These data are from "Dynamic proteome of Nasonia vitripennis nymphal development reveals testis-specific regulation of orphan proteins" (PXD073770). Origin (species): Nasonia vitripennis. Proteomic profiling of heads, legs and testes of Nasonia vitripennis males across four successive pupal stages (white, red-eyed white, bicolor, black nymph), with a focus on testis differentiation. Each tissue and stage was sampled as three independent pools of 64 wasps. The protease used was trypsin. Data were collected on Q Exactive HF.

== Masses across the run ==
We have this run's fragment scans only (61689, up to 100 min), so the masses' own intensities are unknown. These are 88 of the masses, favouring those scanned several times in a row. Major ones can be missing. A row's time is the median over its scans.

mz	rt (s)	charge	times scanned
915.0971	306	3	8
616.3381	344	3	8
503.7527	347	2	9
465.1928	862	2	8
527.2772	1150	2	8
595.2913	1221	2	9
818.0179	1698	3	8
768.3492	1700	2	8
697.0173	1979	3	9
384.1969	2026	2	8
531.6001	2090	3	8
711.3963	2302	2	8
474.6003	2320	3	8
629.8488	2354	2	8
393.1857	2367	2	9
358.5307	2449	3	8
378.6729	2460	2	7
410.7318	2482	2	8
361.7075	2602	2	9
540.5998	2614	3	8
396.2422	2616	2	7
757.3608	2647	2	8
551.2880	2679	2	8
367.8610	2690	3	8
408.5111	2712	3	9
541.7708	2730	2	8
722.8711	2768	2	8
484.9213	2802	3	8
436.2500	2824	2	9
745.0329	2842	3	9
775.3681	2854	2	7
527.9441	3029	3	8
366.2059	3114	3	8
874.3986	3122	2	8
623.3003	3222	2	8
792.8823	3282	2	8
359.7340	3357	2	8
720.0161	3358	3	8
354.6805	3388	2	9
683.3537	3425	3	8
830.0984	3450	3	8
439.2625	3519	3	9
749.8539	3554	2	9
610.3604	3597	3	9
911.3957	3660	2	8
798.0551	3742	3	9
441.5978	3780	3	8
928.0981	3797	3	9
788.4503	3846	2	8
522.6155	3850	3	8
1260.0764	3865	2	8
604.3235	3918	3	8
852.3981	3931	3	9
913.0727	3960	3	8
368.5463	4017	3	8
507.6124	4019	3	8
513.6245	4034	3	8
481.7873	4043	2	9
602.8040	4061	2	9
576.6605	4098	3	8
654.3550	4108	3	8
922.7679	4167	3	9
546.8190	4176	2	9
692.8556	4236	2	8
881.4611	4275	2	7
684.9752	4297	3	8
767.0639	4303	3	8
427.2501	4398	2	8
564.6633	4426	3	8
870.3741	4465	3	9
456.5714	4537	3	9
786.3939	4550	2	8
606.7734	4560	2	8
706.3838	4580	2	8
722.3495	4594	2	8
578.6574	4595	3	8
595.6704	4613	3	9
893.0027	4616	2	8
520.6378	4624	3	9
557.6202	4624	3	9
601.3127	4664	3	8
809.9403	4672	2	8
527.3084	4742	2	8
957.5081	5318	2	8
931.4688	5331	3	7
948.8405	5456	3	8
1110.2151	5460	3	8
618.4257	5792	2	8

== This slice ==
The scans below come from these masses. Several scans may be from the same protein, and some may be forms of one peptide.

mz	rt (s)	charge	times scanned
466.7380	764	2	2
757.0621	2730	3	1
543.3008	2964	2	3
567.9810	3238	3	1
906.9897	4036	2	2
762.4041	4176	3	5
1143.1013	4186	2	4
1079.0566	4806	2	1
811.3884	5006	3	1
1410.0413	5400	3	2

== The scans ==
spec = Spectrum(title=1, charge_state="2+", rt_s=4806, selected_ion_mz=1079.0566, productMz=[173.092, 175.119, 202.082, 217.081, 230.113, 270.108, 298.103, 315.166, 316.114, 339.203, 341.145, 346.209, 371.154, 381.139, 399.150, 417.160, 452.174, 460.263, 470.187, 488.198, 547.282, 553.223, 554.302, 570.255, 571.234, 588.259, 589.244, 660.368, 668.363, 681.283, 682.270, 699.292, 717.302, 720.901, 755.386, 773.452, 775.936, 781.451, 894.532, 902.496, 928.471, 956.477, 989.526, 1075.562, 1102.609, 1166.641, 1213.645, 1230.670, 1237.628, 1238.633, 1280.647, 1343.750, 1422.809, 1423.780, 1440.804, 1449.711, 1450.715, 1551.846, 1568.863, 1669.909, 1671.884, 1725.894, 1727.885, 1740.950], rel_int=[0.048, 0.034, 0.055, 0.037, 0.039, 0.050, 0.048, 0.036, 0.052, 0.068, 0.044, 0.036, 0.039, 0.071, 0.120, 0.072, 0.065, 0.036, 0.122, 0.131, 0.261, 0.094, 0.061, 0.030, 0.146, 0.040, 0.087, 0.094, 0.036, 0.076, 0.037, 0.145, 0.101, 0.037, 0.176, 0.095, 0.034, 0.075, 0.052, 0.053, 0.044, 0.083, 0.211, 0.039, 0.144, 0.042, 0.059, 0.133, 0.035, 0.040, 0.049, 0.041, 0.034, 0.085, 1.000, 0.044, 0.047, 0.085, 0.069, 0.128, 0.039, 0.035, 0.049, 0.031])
Assignment: EADTATQPIQLSELISNAQK
Est. probability: 99%
Source protein: Apolipophorin-III (A0A7M7G3C1)
Peaks accounted for:
- 346.209: y3
- 547.282: y5
- 660.368: y6
- 773.452: y7
- 902.496: y8
- 989.526: y9
- 1102.609: y10
- 1230.670: y11
- 1343.750: y12
- 1440.804: y13
- 720.901: y13(2+)
- 1568.863: y14
- 1669.909: y15
- 1740.950: y16
- 316.114: b3
- 417.160: b4
- 488.198: b5
- 589.244: b6
- 717.302: b7
- 1213.645: y11-NH3
- 1423.780: y13-NH3
- 1551.846: y14-NH3
- 775.936: y14-H2O(2+)
- 298.103: b3-H2O
- 399.150: b4-H2O
- 470.187: b5-H2O
- 571.234: b6-H2O
- 699.292: b7-H2O
- 173.092: a2
- 202.082: internal SN
- 217.081: internal DT
- 230.113: internal TQ
- 315.166: internal ISN
- 339.203: internal QPI
- 668.363: internal PIQLSE

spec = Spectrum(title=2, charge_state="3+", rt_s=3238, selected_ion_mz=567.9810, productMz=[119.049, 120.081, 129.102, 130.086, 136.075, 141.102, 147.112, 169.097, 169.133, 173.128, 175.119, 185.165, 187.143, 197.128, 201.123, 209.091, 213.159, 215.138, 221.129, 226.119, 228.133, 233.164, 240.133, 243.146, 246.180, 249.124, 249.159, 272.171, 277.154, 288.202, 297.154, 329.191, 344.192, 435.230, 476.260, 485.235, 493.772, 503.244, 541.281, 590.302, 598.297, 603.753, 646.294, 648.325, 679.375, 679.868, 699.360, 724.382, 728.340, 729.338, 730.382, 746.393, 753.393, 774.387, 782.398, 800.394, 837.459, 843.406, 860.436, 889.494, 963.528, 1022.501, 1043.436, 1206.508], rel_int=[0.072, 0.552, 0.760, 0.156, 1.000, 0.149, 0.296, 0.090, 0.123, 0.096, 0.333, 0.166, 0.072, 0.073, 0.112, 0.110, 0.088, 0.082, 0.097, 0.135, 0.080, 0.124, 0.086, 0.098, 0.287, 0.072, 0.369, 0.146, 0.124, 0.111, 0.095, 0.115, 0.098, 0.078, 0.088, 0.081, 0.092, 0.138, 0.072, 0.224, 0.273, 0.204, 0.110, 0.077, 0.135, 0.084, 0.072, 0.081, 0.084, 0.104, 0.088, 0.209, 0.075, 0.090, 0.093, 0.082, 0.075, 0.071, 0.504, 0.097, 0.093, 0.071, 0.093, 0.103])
Assignment: NKTPELEKLWTDVK at M+1
Est. probability: 85%
Also possible: something unlisted, probability 15%
Source protein: Apolipophorin-III (A0A7M7G3C1)
Peaks accounted for:
- 147.112: y1
- 246.180: y2
- 648.325: y5
- 679.375: y11(2+)
- 243.146: b2
- 344.192: b3
- 221.129: b4(2+)
- 129.102: y1-H2O
- 130.086: y1-NH3
- 226.119: b2-NH3

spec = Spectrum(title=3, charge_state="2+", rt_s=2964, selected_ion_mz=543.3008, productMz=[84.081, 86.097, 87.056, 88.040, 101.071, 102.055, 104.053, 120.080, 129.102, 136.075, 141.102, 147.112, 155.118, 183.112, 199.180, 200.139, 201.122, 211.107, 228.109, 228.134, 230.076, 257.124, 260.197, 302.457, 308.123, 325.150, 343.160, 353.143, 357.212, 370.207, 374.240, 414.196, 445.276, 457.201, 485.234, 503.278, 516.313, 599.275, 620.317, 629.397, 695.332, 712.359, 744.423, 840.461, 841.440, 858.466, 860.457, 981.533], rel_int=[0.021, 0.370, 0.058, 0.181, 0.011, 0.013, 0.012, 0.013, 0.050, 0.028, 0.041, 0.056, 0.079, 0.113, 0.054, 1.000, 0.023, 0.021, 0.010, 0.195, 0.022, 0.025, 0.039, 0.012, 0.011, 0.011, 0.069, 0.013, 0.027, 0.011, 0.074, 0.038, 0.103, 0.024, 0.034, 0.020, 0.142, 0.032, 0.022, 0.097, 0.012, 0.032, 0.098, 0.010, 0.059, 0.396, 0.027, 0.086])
Assignment: NINDLAANIK
Est. probability: 99%
Source protein: Apolipophorin-III (A0A7M7G3C1)
Peaks accounted for:
- 147.112: y1
- 260.197: y2
- 374.240: y3
- 445.276: y4
- 516.313: y5
- 629.397: y6
- 744.423: y7
- 858.466: y8
- 228.134: b2
- 457.201: b4
- 712.359: b7
- 129.102: y1-H2O
- 357.212: y3-NH3
- 840.461: y8-H2O
- 841.440: y8-NH3
- 211.107: b2-NH3
- 325.150: b3-NH3
- 695.332: b7-NH3
- 87.056: a1
- 200.139: a2
- 230.076: internal ND
- 257.124: internal AAN
- 343.160: internal IND
- 370.207: internal LAAN
- 414.196: internal NDLA
- 84.081: imm(K-NH3)
- 86.097: imm(L/I)
- 88.040: imm(D)

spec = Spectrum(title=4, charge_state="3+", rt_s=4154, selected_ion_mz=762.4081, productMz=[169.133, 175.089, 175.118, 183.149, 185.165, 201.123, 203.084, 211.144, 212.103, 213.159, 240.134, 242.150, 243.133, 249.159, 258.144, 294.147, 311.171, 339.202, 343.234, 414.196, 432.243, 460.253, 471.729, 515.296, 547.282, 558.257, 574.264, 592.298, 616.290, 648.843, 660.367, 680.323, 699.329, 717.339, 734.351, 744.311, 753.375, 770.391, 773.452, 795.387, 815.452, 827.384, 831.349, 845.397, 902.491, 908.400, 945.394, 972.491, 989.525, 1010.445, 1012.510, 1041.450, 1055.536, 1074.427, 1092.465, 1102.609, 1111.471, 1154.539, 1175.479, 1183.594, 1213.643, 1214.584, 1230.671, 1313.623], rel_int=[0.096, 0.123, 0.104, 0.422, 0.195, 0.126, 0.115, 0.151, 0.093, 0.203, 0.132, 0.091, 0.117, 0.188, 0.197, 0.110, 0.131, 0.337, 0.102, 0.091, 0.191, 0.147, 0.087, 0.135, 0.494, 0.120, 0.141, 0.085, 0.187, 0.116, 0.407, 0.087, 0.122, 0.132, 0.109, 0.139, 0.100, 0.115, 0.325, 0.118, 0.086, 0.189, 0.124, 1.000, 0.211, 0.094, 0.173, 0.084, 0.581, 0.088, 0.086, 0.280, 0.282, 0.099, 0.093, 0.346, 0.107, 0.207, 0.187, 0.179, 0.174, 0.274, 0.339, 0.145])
Against scan 1, this peptide measures about 128.10 Da heavier. Shared peaks include scan 1's y5, y6, y7, y8, y9, y10 and y11. Moved by the same mass: scan 1's b5 to 616.290 (b6 here), b6 to 717.339 (b7 here), b7 to 845.397 (b8 here).
Assignment: KEADTATQPIQLSELISNAQK
Est. probability: 99%
Source protein: Apolipophorin-III (A0A7M7G3C1)
Peaks accounted for:
- 460.253: y4
- 547.282: y5
- 660.367: y6
- 773.452: y7
- 902.491: y8
- 989.525: y9
- 1102.609: y10
- 1230.671: y11
- 258.144: b2
- 616.290: b6
- 717.339: b7
- 845.397: b8
- 471.729: b9(2+)
- 1055.536: b10
- 1183.594: b11
- 592.298: b11(2+)
- 648.843: b12(2+)
- 972.491: y9-NH3
- 1213.643: y11-NH3
- 240.134: b2-H2O
- 311.171: b3-H2O
- 699.329: b7-H2O
- 827.384: b8-H2O
- 414.196: b8-H2O(2+)
- 183.149: internal PI-CO
- 201.123: internal LS
- 211.144: internal PI
- 242.150: internal IQ
- 243.133: internal EL
- 339.202: internal QPI

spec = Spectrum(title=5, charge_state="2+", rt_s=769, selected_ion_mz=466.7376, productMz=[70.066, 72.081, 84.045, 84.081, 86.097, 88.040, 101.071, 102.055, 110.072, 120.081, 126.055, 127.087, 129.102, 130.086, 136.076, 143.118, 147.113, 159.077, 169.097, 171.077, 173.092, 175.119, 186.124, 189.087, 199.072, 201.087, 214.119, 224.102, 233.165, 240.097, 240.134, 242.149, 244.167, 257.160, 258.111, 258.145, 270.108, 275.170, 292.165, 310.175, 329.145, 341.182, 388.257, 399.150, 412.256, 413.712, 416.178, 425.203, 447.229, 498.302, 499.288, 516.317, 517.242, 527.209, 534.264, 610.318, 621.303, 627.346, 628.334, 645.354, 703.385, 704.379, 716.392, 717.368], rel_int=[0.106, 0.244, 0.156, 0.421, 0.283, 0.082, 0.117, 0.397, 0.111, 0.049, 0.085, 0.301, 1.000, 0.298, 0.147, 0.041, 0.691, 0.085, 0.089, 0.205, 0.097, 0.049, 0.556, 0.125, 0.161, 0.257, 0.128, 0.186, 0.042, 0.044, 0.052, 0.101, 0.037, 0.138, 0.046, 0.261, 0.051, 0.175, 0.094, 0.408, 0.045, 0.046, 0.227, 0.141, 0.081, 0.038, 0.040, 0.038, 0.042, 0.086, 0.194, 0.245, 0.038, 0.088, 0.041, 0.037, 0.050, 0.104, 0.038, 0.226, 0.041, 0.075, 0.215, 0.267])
Assignment: ESAEQLQK
Est. probability: 99%
Source protein: Apolipophorin-III (A0A7M7G3C1)
Peaks accounted for:
- 147.113: y1
- 275.170: y2
- 388.257: y3
- 516.317: y4
- 645.354: y5
- 716.392: y6
- 129.102: y1-H2O
- 130.086: y1-NH3
- 257.160: y2-H2O
- 258.145: y2-NH3
- 498.302: y4-H2O
- 499.288: y4-NH3
- 627.346: y5-H2O
- 628.334: y5-NH3
- 199.072: b2-H2O
- 270.108: b3-H2O
- 399.150: b4-H2O
- 527.209: b5-H2O
- 102.055: a1
- 189.087: a2
- 329.145: internal AEQ
- 416.178: internal SAEQ
- 84.045: imm(E-H2O)
- 84.081: imm(K-NH3)
- 86.097: imm(L/I)
- 101.071: imm(Q)

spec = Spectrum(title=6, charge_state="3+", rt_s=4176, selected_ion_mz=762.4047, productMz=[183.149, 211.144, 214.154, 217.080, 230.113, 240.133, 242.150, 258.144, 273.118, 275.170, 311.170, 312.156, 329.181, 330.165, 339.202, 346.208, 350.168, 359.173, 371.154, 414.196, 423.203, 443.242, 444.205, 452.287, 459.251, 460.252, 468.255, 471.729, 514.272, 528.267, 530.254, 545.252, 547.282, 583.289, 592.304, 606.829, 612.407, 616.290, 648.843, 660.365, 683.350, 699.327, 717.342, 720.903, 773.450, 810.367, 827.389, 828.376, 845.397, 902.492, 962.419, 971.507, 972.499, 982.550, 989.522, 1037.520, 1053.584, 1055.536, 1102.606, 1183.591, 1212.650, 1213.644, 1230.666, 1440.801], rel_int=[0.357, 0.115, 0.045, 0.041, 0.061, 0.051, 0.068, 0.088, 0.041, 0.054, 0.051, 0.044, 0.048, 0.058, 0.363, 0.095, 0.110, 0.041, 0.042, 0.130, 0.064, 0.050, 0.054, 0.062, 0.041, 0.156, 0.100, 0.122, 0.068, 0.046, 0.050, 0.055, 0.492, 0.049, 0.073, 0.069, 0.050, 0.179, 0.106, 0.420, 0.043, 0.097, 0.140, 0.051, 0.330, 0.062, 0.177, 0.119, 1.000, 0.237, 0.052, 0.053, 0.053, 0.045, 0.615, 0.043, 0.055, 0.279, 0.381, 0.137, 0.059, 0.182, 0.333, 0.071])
Same precursor as scan 4 and at about the same time. Shared peaks include scan 4's y4, y5, y6, y7, y8, y9, y10 and y11.
Assignment: KEADTATQPIQLSELISNAQK
Est. probability: 99%
Source protein: Apolipophorin-III (A0A7M7G3C1)
Peaks accounted for:
- 275.170: y2
- 346.208: y3
- 460.252: y4
- 547.282: y5
- 660.365: y6
- 773.450: y7
- 902.492: y8
- 989.522: y9
- 1102.606: y10
- 1230.666: y11
- 1440.801: y13
- 720.903: y13(2+)
- 258.144: b2
- 329.181: b3
- 444.205: b4
- 545.252: b5
- 616.290: b6
- 717.342: b7
- 359.173: b7(2+)
- 845.397: b8
- 423.203: b8(2+)
- 471.729: b9(2+)
- 1055.536: b10
- 528.267: b10(2+)
- 1183.591: b11
- 592.304: b11(2+)
- 648.843: b12(2+)
- 530.254: y5-NH3
- 971.507: y9-H2O
- 972.499: y9-NH3
- 1212.650: y11-H2O
- 1213.644: y11-NH3
- 606.829: y11-H2O(2+)
- 240.133: b2-H2O
- 311.170: b3-H2O
- 312.156: b3-NH3
- 699.327: b7-H2O
- 350.168: b7-H2O(2+)
- 827.389: b8-H2O
- 828.376: b8-NH3
- 414.196: b8-H2O(2+)
- 1037.520: b10-H2O
- 583.289: b11-H2O(2+)
- 683.350: b13-H2O(2+)
- 183.149: internal PI-CO
- 211.144: internal PI
- 214.154: internal IQ-CO
- 217.080: internal DT
- 230.113: internal TQ
- 242.150: internal IQ
- 273.118: internal SNA
- 330.165: internal LSE
- 339.202: internal QPI
- 452.287: internal PIQL

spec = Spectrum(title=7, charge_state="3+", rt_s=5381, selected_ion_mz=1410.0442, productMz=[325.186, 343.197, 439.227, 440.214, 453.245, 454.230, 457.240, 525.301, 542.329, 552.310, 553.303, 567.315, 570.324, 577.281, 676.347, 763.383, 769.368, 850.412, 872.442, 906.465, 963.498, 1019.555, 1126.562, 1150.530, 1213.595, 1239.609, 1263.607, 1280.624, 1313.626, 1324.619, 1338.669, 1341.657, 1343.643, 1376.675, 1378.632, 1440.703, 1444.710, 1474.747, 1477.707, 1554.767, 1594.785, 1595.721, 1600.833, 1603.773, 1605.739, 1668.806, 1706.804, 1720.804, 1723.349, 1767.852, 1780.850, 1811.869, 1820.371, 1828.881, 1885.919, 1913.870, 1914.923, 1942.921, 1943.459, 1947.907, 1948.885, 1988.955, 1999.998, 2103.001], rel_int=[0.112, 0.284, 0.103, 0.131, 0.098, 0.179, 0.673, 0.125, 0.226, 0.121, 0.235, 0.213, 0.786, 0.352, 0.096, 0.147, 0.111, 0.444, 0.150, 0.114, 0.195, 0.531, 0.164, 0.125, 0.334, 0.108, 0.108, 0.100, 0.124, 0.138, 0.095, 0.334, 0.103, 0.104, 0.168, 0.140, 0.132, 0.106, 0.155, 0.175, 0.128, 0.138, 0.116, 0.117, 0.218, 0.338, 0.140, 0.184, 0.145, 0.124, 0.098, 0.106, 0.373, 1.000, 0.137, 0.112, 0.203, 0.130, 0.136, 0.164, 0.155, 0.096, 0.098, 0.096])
Assignment: TQLNIPDQETVVNTIKNQSSTFVNNVQSYISSVSEDVK at M+2
Est. probability: 75%
Also possible: TQLNIPDQETVVN[Deamidated]TIKNQSSTFVNNVQSYISSVSEDVK at M+1, probability 15%
The 1 Da shift has two readings: isotope or deamidation.
Source protein: Apolipophorin-III (A0A7M7G3C1)
Fragments explained for the first candidate:
- 577.281: y5
- 676.347: y6
- 763.383: y7
- 850.412: y8
- 963.498: y9
- 1126.562: y10
- 1213.595: y11
- 1341.657: y12
- 1440.703: y13
- 1554.767: y14
- 1668.806: y15
- 1767.852: y16
- 1914.923: y17
- 2103.001: y19
- 1280.624: y23(2+)
- 1444.710: y26(2+)
- 1828.881: y33(2+)
- 343.197: b3
- 457.240: b4
- 570.324: b5
- 1239.609: b11
- 1338.669: b12
- 1324.619: y12-NH3
- 769.368: y14-NH3(2+)
- 1820.371: y33-NH3(2+)
- 325.186: b3-H2O
- 439.227: b4-H2O
- 440.214: b4-NH3
- 552.310: b5-H2O
- 553.303: b5-NH3
- 1723.349: b31-H2O(2+)
- 542.329: a5
- 454.230: internal IPDQ

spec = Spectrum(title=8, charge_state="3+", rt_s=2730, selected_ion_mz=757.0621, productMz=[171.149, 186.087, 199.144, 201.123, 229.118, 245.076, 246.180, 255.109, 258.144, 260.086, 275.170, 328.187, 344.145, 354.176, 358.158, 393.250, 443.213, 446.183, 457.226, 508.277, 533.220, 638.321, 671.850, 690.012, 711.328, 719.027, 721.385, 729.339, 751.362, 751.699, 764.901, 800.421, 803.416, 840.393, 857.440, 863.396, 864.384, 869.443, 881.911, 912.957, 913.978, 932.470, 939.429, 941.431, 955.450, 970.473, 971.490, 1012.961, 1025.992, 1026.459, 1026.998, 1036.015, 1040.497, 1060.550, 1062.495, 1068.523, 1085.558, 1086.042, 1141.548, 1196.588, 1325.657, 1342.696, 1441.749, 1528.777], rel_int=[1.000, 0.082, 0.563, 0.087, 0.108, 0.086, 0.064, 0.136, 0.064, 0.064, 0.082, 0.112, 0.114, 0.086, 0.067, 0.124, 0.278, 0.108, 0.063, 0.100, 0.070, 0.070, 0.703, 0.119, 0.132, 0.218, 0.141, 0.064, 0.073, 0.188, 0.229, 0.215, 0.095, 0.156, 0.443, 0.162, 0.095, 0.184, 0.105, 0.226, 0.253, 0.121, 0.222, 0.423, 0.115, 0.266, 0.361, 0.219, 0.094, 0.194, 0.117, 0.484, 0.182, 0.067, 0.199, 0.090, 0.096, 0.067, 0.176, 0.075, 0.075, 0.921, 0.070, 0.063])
Assignment: VVEDINASVPNAKESAEQLQK
Est. probability: 99%
Source protein: Apolipophorin-III (A0A7M7G3C1)
Peaks accounted for:
- 275.170: y2
- 803.416: y7
- 932.470: y8
- 1060.550: y9
- 1342.696: y12
- 671.850: y12(2+)
- 1441.749: y13
- 721.385: y13(2+)
- 1528.777: y14
- 764.901: y14(2+)
- 800.421: y15(2+)
- 857.440: y16(2+)
- 913.978: y17(2+)
- 971.490: y18(2+)
- 1036.015: y19(2+)
- 1085.558: y20(2+)
- 199.144: b2
- 328.187: b3
- 443.213: b4
- 258.144: y2-NH3
- 1325.657: y12-NH3
- 1026.998: y19-H2O(2+)
- 171.149: a2
- 186.087: internal NA
- 201.123: internal VE-CO
- 229.118: internal VE
- 245.076: internal ED
- 344.145: internal VED
- 358.158: internal EDI
- 457.226: internal VEDI
Another precursor seems to contribute: GSDLTVTSDVNYSR, charge 2, m/z 757.36; its peaks: b3 260.086, y5 638.321, y8 941.431, y9 1040.497, y10 1141.548

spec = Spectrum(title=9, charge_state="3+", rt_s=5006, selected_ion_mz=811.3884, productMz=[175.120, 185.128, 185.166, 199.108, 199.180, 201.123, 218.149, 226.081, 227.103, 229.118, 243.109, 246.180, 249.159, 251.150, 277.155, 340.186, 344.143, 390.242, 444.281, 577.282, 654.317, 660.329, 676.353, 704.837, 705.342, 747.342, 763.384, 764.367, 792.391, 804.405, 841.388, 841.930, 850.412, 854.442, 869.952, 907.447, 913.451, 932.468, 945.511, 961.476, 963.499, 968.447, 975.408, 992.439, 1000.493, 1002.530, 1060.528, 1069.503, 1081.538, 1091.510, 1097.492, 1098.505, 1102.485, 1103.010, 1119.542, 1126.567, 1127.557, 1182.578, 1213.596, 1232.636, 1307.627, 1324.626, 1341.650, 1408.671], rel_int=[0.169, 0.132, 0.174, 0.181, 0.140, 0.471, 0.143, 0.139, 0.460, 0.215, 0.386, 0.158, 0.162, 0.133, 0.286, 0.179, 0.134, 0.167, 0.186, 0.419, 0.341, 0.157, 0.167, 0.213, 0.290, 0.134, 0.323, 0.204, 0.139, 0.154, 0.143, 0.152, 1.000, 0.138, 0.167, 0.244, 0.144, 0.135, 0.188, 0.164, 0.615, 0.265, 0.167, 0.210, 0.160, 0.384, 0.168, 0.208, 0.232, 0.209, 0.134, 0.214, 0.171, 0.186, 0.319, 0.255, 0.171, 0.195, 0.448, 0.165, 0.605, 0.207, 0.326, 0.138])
Assignment: NQSSTFVNNVQSYISSVSEDVK
Est. probability: 99%
Source protein: Apolipophorin-III (A0A7M7G3C1)
Peaks accounted for:
- 246.180: y2
- 577.282: y5
- 676.353: y6
- 763.384: y7
- 850.412: y8
- 963.499: y9
- 1126.567: y10
- 1213.596: y11
- 1341.650: y12
- 243.109: b2
- 764.367: b7
- 992.439: b9
- 1091.510: b10
- 1324.626: y12-NH3
- 226.081: b2-NH3
- 975.408: b9-NH3
- 344.143: internal EDV

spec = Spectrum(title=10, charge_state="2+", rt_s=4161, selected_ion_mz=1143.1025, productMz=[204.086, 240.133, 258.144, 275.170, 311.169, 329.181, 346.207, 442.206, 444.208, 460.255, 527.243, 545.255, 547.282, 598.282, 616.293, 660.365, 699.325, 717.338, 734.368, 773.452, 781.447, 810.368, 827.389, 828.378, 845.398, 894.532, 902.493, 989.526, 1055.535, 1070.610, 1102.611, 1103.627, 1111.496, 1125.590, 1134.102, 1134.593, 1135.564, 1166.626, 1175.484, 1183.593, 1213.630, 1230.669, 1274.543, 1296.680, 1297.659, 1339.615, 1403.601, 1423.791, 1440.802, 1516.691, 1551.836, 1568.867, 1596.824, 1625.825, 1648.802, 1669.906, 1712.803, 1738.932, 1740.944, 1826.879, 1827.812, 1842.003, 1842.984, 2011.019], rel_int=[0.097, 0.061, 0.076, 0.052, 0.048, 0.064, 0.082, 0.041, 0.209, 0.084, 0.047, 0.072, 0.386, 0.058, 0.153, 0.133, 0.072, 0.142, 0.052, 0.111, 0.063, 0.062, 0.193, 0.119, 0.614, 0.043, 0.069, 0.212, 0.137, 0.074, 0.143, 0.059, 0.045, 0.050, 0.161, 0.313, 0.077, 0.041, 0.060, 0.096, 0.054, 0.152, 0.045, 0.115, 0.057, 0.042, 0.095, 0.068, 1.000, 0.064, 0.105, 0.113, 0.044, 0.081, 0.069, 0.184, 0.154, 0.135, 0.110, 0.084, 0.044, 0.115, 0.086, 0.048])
Same neutral mass as scan 6, in a different charge state and at about the same time. The peaks in common include scan 6's y5, y6, y7, y8, y9, y10, y11 and y13.
Assignment: KEADTATQPIQLSELISNAQK
Est. probability: 99%
Source protein: Apolipophorin-III (A0A7M7G3C1)
Peaks accounted for:
- 275.170: y2
- 346.207: y3
- 460.255: y4
- 547.282: y5
- 660.365: y6
- 773.452: y7
- 902.493: y8
- 989.526: y9
- 1102.611: y10
- 1230.669: y11
- 1440.802: y13
- 1568.867: y14
- 1669.906: y15
- 1740.944: y16
- 1842.003: y17
- 258.144: b2
- 329.181: b3
- 444.208: b4
- 545.255: b5
- 616.293: b6
- 717.338: b7
- 845.398: b8
- 1055.535: b10
- 1183.593: b11
- 1296.680: b12
- 1625.825: b15
- 1738.932: b16
- 2011.019: b19
- 1213.630: y11-NH3
- 1551.836: y14-NH3
- 240.133: b2-H2O
- 311.169: b3-H2O
- 527.243: b5-H2O
- 598.282: b6-H2O
- 699.325: b7-H2O
- 827.389: b8-H2O
- 828.378: b8-NH3
- 1134.102: precursor-H2O(2+)
- 1134.593: precursor-NH3(2+)

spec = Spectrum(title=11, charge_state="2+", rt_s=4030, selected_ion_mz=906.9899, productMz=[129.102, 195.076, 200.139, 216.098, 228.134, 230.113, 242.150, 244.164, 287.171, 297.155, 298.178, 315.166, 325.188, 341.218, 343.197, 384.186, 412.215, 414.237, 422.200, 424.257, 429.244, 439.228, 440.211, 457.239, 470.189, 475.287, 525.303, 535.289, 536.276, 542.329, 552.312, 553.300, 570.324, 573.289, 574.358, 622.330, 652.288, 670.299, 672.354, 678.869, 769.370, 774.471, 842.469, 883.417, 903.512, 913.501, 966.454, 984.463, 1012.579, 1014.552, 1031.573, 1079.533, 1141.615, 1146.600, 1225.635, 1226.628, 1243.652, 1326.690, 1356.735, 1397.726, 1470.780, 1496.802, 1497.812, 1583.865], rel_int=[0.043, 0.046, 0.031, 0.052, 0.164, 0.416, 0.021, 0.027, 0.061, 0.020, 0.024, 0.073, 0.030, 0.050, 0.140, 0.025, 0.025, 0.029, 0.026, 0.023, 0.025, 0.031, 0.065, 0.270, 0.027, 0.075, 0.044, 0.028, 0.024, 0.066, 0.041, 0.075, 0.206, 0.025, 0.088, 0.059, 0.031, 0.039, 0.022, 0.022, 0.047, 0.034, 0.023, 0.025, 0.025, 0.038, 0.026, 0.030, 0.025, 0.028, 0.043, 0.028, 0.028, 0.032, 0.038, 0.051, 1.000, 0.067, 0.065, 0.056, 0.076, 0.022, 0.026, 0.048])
Assignment: TQLNIPDQETVVNTIK
Est. probability: 99%
Source protein: Apolipophorin-III (A0A7M7G3C1)
Peaks accounted for:
- 475.287: y4
- 574.358: y5
- 774.471: y7
- 903.512: y8
- 1031.573: y9
- 1146.600: y10
- 1243.652: y11
- 622.330: y11(2+)
- 1356.735: y12
- 678.869: y12(2+)
- 1470.780: y13
- 1583.865: y14
- 230.113: b2
- 343.197: b3
- 457.239: b4
- 570.324: b5
- 129.102: y1-H2O
- 1014.552: y9-NH3
- 1225.635: y11-H2O
- 1226.628: y11-NH3
- 325.188: b3-H2O
- 439.228: b4-H2O
- 440.211: b4-NH3
- 552.312: b5-H2O
- 553.300: b5-NH3
- 429.244: a4
- 542.329: a5
- 200.139: internal LN-CO
- 228.134: internal LN
- 242.150: internal QL
- 341.218: internal LNI
- 470.189: internal PDQE
- 670.299: internal PDQETV
Another precursor seems to contribute: SAGVVAGQEVAAVVAEEPK, charge 2, m/z 905.98; its peaks: b3 216.098, y2 244.164, b4 315.166, b5 414.237, y5 573.289, y6 672.354, y9 913.501, y11 1141.615, y13 1326.690, y14 1397.726, y15 1496.802

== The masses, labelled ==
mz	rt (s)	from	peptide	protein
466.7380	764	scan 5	ESAEQLQK	Apolipophorin-III (A0A7M7G3C1)
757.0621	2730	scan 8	VVEDINASVPNAKESAEQLQK	Apolipophorin-III (A0A7M7G3C1)
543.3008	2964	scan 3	NINDLAANIK	Apolipophorin-III (A0A7M7G3C1)
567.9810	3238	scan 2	NKTPELEKLWTDVK at M+1	Apolipophorin-III (A0A7M7G3C1)
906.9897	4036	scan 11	TQLNIPDQETVVNTIK	Apolipophorin-III (A0A7M7G3C1)
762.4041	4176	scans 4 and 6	KEADTATQPIQLSELISNAQK	Apolipophorin-III (A0A7M7G3C1)
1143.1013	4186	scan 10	KEADTATQPIQLSELISNAQK	Apolipophorin-III (A0A7M7G3C1)
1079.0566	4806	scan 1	EADTATQPIQLSELISNAQK	Apolipophorin-III (A0A7M7G3C1)
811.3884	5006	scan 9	NQSSTFVNNVQSYISSVSEDVK	Apolipophorin-III (A0A7M7G3C1)
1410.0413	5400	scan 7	TQLNIPDQETVVNTIKNQSSTFVNNVQSYISSVSEDVK at M+2 (uncertain)	Apolipophorin-III (A0A7M7G3C1)

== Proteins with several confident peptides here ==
- Scans 1, 2, 3, 4, 5, 6, 7, 8, 9, 10 and 11: 9 peptides of Apolipophorin-III (A0A7M7G3C1). These scans cover residues 19-101 and 107-127 of its 191 residues.